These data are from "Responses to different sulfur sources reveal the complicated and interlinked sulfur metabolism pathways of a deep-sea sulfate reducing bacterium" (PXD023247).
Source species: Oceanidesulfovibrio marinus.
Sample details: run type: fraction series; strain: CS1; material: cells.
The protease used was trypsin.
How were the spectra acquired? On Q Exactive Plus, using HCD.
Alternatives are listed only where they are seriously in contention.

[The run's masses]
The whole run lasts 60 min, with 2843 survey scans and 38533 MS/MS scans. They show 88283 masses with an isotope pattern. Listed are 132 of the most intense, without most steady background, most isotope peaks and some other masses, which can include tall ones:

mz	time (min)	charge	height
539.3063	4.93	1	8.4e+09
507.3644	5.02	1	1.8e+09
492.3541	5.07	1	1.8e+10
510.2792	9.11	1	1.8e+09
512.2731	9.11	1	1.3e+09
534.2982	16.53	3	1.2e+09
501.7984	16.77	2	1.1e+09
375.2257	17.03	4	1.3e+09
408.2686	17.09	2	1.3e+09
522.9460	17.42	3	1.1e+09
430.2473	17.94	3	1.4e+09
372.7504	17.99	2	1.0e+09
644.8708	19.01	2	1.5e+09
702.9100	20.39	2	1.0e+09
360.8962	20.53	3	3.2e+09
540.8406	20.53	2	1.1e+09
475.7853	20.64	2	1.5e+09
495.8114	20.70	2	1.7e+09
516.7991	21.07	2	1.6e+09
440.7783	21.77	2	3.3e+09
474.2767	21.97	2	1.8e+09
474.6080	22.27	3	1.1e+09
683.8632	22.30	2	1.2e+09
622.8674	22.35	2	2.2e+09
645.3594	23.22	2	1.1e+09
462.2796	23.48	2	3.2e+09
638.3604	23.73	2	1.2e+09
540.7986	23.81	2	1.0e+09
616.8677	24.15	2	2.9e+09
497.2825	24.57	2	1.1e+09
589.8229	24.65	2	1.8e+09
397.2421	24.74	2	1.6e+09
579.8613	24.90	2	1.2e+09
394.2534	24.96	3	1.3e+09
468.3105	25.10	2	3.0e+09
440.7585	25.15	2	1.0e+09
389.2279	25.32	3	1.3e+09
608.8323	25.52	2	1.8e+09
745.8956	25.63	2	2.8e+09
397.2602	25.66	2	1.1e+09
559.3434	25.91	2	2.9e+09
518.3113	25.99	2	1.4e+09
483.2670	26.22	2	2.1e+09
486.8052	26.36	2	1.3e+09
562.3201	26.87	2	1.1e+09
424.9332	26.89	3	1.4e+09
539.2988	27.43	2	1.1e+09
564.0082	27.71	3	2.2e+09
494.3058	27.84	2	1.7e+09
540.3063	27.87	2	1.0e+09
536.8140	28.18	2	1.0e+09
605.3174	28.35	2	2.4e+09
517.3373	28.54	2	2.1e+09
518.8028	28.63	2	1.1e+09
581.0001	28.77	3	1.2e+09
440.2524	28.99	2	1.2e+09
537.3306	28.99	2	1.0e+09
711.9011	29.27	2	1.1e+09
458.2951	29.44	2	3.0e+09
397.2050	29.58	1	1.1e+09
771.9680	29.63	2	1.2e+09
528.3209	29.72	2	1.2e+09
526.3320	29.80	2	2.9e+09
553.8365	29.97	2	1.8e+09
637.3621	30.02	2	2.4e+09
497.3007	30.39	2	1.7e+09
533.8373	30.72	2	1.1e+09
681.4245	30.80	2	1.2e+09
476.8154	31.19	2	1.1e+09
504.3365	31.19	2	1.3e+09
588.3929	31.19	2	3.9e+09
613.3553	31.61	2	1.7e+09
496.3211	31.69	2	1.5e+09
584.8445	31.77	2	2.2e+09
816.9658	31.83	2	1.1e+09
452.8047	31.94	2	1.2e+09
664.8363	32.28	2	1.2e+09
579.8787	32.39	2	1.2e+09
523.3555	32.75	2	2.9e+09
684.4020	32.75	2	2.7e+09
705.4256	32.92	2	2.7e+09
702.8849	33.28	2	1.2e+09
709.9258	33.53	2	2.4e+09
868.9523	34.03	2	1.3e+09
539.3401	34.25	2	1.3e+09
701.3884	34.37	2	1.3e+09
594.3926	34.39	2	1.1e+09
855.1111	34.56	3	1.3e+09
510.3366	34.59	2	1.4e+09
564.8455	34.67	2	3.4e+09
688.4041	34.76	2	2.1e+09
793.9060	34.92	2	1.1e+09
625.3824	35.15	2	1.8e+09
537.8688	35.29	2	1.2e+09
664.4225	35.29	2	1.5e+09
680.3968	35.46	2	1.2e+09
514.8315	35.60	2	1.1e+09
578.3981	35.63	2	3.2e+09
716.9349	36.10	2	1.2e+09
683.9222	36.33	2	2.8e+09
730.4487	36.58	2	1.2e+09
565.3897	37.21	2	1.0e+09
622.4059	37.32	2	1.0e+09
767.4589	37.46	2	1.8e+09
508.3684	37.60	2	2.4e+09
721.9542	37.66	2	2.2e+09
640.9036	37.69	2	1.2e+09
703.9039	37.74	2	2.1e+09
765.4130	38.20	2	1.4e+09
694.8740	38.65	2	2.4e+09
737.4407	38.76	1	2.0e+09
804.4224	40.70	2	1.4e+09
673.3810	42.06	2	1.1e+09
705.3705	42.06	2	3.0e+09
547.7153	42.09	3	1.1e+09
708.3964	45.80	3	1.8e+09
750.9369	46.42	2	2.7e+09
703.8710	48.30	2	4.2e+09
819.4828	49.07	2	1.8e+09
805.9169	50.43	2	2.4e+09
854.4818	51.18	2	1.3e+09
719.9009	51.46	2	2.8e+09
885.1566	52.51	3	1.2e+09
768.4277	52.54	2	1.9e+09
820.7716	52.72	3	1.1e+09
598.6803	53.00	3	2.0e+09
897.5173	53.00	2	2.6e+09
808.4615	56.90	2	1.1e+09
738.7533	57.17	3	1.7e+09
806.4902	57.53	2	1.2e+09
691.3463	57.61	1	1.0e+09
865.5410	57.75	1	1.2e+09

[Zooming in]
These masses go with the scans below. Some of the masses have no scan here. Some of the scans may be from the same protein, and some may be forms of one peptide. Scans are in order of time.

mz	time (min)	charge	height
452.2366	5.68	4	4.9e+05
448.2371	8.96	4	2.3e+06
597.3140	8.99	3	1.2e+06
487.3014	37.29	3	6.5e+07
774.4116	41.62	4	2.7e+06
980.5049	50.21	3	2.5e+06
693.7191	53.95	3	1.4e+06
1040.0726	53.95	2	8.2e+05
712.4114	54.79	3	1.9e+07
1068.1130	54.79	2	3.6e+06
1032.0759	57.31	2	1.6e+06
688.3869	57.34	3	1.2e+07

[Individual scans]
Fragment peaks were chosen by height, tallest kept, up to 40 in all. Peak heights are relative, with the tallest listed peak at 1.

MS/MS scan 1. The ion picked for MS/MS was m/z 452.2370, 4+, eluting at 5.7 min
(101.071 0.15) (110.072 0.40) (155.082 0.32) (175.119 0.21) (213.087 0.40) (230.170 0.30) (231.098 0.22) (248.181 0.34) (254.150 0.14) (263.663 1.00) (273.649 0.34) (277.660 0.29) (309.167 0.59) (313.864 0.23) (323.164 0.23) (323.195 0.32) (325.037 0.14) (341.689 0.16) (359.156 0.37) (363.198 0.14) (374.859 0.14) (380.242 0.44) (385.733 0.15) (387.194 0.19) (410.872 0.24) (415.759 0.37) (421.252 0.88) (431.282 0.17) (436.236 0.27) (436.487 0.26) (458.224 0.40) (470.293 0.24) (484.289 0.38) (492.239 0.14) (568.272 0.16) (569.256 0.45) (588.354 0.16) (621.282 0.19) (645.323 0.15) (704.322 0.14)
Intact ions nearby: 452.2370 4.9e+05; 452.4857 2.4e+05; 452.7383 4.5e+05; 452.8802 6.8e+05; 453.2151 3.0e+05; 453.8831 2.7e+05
What each peak is:
110.072,imm. H
175.119,y1
230.170,whole tag
323.195,b5^3
363.198,y3
380.242,b3^2
415.759,b4^2
436.236,parent-CH4SO^4
436.487,parent-CH4SO^4+i
484.289,b5^2
492.239,y4
621.282,y5
704.322,y6-CH4SO
Leading candidate: (tmt)-K(tmt)GDAHAM(ox)EESTR
How sure: firm, 99%
Also possible: nothing close

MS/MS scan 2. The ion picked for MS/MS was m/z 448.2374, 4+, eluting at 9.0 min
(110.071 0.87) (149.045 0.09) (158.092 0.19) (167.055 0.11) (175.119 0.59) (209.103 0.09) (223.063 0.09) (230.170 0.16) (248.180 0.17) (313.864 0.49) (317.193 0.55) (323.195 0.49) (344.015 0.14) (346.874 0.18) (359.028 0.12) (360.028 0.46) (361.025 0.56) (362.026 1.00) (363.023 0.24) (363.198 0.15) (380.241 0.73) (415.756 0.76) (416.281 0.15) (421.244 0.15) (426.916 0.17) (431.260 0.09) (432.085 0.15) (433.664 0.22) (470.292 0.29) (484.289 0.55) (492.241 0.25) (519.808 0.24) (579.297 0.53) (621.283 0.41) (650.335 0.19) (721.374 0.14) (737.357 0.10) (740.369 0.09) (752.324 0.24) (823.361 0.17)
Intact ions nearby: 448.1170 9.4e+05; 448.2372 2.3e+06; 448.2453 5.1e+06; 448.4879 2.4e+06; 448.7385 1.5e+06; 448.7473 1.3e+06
Against scan 1, the neutral mass is about 16.00 Da lighter. Recurring here: that scan's b3^2, b4^2, b5^2, b5^3, y1, y3, y4 and y5.
What each peak is:
110.071,imm. H
158.092,y1-NH3
175.119,y1
209.103,int. AH
230.170,whole tag
323.195,b5^3
346.874,b6^3
363.198,y3
380.241,b3^2
415.756,b4^2
484.289,b5^2
492.241,y4
519.808,b6^2
621.283,y5
752.324,y6
823.361,y7
Leading candidate: (tmt)-K(tmt)GDAHAMEESTR
How sure: firm, 99%
Also possible: nothing close

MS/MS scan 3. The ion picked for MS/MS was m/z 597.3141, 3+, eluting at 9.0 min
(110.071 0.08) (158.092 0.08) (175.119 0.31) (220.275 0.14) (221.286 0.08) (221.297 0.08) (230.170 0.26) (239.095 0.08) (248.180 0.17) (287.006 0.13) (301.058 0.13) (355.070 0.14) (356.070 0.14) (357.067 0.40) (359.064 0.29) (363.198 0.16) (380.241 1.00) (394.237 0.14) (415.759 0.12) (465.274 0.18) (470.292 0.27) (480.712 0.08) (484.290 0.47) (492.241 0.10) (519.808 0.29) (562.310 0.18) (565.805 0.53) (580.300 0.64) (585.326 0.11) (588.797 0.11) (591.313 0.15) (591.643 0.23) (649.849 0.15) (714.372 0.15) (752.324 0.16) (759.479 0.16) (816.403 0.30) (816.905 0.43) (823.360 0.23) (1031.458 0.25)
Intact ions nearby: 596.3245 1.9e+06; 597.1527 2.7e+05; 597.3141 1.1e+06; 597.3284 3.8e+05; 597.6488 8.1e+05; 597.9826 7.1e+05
Same neutral mass as scan 2, in a different charge state and at about the same time. Shared peaks include scan 2's b4^2, b5^2, b6^2, y1, y3, y4, y6 and y7.
What each peak is:
110.071,imm. H
158.092,y1-NH3
175.119,y1
230.170,whole tag
363.198,y3
380.241,b3^2
415.759,b4^2
480.712,y8^2
484.290,b5^2
492.241,y4
519.808,b6^2
585.326,b7^2
591.313,parent-H2O^3
591.643,parent-NH3^3
649.849,b8^2
714.372,b9^2
752.324,y6
759.479,b3
823.360,y7
1031.458,y9
Leading candidate: (tmt)-K(tmt)GDAHAMEESTR
How sure: firm, 99%
Also possible: nothing close

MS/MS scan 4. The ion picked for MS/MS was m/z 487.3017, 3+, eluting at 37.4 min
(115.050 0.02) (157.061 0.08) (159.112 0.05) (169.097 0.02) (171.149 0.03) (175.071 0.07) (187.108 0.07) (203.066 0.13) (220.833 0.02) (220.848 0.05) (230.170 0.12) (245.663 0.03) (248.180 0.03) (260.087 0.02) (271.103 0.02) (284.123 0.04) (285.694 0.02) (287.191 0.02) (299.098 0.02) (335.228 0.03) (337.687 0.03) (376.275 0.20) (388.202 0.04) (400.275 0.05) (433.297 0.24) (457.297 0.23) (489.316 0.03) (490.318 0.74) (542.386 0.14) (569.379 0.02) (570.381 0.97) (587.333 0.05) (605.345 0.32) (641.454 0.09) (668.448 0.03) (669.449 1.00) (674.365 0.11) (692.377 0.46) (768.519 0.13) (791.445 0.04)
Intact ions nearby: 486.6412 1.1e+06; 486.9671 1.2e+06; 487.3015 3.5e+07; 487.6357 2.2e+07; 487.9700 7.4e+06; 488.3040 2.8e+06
What each peak is: no ion series assigned
Leading candidate: unassigned

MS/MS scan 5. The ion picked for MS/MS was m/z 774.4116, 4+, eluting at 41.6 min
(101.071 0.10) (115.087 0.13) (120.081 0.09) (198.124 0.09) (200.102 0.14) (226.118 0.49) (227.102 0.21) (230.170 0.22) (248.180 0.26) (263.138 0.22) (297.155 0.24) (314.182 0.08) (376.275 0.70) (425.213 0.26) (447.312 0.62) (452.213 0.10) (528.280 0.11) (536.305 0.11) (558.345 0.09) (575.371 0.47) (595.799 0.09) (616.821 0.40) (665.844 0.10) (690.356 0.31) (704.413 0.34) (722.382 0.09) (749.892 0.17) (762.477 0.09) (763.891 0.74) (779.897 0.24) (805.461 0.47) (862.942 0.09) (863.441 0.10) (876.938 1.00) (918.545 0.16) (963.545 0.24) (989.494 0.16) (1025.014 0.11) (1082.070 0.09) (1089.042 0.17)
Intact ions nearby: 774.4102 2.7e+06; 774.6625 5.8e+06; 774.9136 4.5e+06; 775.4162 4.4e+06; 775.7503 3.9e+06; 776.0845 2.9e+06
What each peak is:
101.071,imm. Q
120.081,imm. F
198.124,int. PQ-CO
200.102,int. QA
226.118,int. PQ
227.102,int. PE
230.170,whole tag
297.155,int. PQA
376.275,y1
425.213,int. PQAQ
447.312,y2
452.213,int. PEPQ
558.345,y3-NH3
575.371,y3
616.821,b8^2
690.356,b9^2
704.413,y4
763.891,b10^2
805.461,y5
876.938,b12^2
918.545,y6
989.494,b14^2
1025.014,b15^2
1089.042,b16^2
Leading candidate: (tmt)-RFNHLYGDFFPEPQAQLTEQAK(tmt)
How sure: firm, 99%
Also possible: nothing close

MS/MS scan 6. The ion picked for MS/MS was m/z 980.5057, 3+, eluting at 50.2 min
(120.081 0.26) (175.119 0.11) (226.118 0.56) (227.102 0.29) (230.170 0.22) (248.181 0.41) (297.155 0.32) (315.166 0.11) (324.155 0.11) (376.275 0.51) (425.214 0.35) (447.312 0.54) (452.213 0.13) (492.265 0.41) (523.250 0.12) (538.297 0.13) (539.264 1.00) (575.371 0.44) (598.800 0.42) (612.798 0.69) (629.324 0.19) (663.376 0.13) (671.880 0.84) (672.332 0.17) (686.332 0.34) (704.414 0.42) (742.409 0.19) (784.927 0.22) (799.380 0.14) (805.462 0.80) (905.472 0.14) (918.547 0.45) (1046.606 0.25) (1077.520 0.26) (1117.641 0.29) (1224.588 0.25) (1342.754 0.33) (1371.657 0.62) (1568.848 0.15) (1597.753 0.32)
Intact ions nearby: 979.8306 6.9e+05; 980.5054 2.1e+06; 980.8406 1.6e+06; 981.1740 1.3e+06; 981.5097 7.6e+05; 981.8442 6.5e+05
Relative to scan 5, this peptide measures about 155.12 Da lighter. The peaks in common include that scan's y1, y2, y3, y4, y5 and y6. Shifted by that mass, divided by the ion's charge: that scan's b8^2 to 539.264 (b7^2 here), b9^2 to 612.798 (b8^2 here), b10^2 to 686.332 (b9^2 here), b12^2 to 799.380 (b11^2 here).
What each peak is:
120.081,imm. F
226.118,int. PQ
227.102,int. PE
230.170,whole tag
297.155,int. PQA
315.166,b3^2
324.155,int. PEP
376.275,y1
425.214,int. PQAQ
447.312,y2
452.213,int. PEPQ
492.265,b2
523.250,int. PEPQA
538.297,int. PQAQL
539.264,b7^2
575.371,y3
612.798,b8^2
629.324,b3
671.880,y10^2
686.332,b9^2
704.414,y4
742.409,b4
784.927,y12^2
799.380,b11^2
805.462,y5
905.472,b5
918.547,y6
1046.606,y7
1077.520,b7
1117.641,y8
1224.588,b8
1342.754,y10
1371.657,b9
1568.848,y12
1597.753,b11
Leading candidate: (tmt)-FN(deam)HLYGDFFPEPQAQLTEQAK(tmt)
How sure: firm, 98%
Also possible: nothing close

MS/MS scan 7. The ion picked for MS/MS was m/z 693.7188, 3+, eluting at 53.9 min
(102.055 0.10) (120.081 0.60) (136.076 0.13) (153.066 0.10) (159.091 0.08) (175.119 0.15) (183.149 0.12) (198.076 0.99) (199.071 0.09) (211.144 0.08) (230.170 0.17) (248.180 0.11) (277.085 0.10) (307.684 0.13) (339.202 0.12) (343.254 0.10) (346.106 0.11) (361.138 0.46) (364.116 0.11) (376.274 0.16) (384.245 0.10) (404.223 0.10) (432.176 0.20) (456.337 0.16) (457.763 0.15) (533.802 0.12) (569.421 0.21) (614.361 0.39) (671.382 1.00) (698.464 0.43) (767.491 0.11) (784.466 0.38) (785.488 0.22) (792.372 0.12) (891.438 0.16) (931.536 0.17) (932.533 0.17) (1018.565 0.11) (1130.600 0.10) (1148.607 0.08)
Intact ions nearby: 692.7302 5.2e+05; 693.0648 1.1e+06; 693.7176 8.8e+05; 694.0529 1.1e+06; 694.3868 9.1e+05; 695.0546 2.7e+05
What each peak is:
102.055,imm. E
120.081,imm. F
175.119,y1
183.149,int. PI-CO
211.144,int. PI
230.170,whole tag
277.085,int. M(ox)E
307.684,y5^2
339.202,int. PIQ
343.254,b1
346.106,int. ESM(ox)-H2O
364.116,int. ESM(ox)
404.223,y3
456.337,b2
569.421,b3
614.361,y5
671.382,y6
698.464,b4
767.491,b5-H2O
784.466,y7
785.488,b5
931.536,y8
932.533,b6
1018.565,y9
1130.600,b8-H2O
1148.607,b8
Leading candidate: (tmt)-LLLESM(ox)ESFLGPIQTR
How sure: firm, 99%
Also possible: nothing close

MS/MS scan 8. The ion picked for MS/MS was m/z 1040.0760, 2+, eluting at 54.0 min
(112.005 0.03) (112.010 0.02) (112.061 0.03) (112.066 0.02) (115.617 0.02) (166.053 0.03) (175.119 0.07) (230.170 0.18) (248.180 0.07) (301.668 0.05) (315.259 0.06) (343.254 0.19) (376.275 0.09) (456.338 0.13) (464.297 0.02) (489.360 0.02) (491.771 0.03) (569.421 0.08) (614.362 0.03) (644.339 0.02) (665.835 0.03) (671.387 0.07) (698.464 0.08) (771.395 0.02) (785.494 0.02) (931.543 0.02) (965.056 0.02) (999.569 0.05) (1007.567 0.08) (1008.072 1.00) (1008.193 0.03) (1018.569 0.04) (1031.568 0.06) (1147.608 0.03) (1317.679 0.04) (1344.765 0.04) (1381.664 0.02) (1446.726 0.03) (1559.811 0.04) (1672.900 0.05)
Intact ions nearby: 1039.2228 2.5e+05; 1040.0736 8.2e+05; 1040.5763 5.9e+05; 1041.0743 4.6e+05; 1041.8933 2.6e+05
The same neutral mass as scan 7, at another charge and at about the same time. Recurring here: that scan's b3, b4, b5, y1, y5, y6, y8 and y9.
What each peak is:
175.119,y1
230.170,whole tag
315.259,a1
343.254,b1
456.338,b2
569.421,b3
614.362,y5
671.387,y6
698.464,b4
785.494,b5
931.543,y8
1008.072,parent-CH4SO^2
1018.569,y9
1147.608,y10
1317.679,y12-CH4SO
1344.765,b10-CH4SO
1381.664,y12
1446.726,y13-CH4SO
1559.811,y14-CH4SO
Leading candidate: (tmt)-LLLESM(ox)ESFLGPIQTR
How sure: firm, 99%
Also possible: nothing close

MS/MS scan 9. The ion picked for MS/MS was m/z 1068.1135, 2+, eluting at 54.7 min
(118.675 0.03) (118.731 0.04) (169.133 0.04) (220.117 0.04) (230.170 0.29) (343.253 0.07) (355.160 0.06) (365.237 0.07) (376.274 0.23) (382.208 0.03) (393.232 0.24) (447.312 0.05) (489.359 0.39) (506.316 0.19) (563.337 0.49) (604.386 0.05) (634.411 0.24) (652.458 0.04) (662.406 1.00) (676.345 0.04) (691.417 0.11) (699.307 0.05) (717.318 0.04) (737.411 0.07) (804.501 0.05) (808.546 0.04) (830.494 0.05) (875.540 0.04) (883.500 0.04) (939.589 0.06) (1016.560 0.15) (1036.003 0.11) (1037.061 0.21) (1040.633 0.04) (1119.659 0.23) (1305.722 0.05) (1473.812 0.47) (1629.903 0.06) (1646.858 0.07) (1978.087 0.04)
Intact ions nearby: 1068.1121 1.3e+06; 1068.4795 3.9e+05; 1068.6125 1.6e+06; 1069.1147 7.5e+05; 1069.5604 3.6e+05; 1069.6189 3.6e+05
What each peak is:
230.170,whole tag
355.160,int. PAGE
365.237,a1
376.274,y1
393.232,b1
489.359,y2
506.316,b2
563.337,b3
604.386,y3
634.411,a4
662.406,b4
691.417,y4
737.411,y12^2
804.501,y5
830.494,b6
875.540,y6
1016.560,b8
1119.659,y8
1305.722,y10
1473.812,y12
1629.903,y14
1646.858,b14
Leading candidate: (tmt)-YLGVPAGEPFALSDIK(tmt)
How sure: firm, 99%
Also possible: nothing close

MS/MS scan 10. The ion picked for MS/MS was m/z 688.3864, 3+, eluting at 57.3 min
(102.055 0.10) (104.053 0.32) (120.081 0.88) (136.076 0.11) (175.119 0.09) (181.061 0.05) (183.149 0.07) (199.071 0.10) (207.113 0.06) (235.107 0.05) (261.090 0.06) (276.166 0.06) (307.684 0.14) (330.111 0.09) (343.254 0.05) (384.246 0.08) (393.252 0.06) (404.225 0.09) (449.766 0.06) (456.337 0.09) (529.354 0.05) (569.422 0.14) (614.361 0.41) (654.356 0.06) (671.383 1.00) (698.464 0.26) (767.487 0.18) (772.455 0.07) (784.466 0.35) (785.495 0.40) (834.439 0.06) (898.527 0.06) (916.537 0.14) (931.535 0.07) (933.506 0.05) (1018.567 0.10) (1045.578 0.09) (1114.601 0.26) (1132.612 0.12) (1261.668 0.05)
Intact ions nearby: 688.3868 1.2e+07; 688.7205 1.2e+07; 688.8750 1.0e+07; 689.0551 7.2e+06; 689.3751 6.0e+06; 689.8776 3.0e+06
Against scan 7, this peptide measures about 16.00 Da lighter. Recurring here: scan 7's y1, y3, y5, y5^2, y6, y7, y8 and y9. Moved by the same mass: that scan's b6 to 916.537, b8 to 1132.612.
What each peak is:
102.055,imm. E
104.053,imm. M
120.081,imm. F
175.119,y1
207.113,int. SF-CO
235.107,int. SF
261.090,int. ME
276.166,y2
307.684,y5^2
343.254,b1
404.225,y3
456.337,b2
569.422,b3
614.361,y5
654.356,y6-NH3
671.383,y6
698.464,b4
767.487,b5-H2O
784.466,y7
785.495,b5
898.527,b6-H2O
916.537,b6
931.535,y8
1018.567,y9
1045.578,b7
1114.601,b8-H2O
1132.612,b8
1261.668,b9-H2O
Leading candidate: (tmt)-LLLESMESFLGPIQTR
How sure: firm, 99%
Also possible: nothing close

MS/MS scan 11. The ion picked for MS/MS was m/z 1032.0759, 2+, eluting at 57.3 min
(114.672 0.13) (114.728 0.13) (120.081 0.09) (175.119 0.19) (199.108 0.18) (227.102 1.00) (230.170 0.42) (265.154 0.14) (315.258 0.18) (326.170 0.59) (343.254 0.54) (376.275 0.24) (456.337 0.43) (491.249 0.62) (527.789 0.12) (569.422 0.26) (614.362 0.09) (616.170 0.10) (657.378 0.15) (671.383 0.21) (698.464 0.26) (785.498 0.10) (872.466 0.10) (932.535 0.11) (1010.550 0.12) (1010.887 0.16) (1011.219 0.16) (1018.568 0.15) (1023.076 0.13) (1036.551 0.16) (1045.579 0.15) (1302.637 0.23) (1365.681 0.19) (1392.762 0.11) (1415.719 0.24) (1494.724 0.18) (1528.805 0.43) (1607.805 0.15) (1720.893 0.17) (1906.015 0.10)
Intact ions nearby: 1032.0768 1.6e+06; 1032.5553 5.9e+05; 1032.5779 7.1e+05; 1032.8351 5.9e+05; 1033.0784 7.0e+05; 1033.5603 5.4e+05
Same neutral mass as scan 10, in a different charge state and at about the same time. Shared peaks include that scan's b3, b4, b5, b7, y1, y5, y6 and y9.
What each peak is:
120.081,imm. F
175.119,y1
230.170,whole tag
315.258,a1
343.254,b1
456.337,b2
569.422,b3
614.362,y5
671.383,y6
698.464,b4
785.498,b5
1018.568,y9
1023.076,parent-H2O^2
1045.579,b7
1365.681,y12
1392.762,b10
1494.724,y13
1607.805,y14
1720.893,y15
Leading candidate: (tmt)-LLLESMESFLGPIQTR
How sure: firm, 99%
Also possible: nothing close

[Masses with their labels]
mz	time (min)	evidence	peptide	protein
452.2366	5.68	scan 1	(tmt)-K(tmt)GDAHAM(ox)EESTR	trpS
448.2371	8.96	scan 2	(tmt)-K(tmt)GDAHAMEESTR	trpS
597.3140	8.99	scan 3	(tmt)-K(tmt)GDAHAMEESTR	trpS
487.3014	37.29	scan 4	unlabelled	-
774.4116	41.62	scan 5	(tmt)-RFNHLYGDFFPEPQAQLTEQAK(tmt)	trpS
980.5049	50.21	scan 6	(tmt)-FN(deam)HLYGDFFPEPQAQLTEQAK(tmt)	trpS
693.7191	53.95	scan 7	(tmt)-LLLESM(ox)ESFLGPIQTR	trpS
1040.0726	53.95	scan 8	(tmt)-LLLESM(ox)ESFLGPIQTR	trpS
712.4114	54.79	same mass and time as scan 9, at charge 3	(tmt)-YLGVPAGEPFALSDIK(tmt)	TlpA family protein disulfide reductase (A0A6P1ZEX2)
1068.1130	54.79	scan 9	(tmt)-YLGVPAGEPFALSDIK(tmt)	TlpA family protein disulfide reductase (A0A6P1ZEX2)
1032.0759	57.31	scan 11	(tmt)-LLLESMESFLGPIQTR	trpS
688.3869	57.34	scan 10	(tmt)-LLLESMESFLGPIQTR	trpS

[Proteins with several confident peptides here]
- Scans 1, 2, 3, 5, 6, 7, 8, 10 and 11: 4 peptides of Tryptophan--tRNA ligase (trpS, A0A6P1ZBC1). These scans cover residues 168-189, 275-290 and 307-318 of its 330 residues.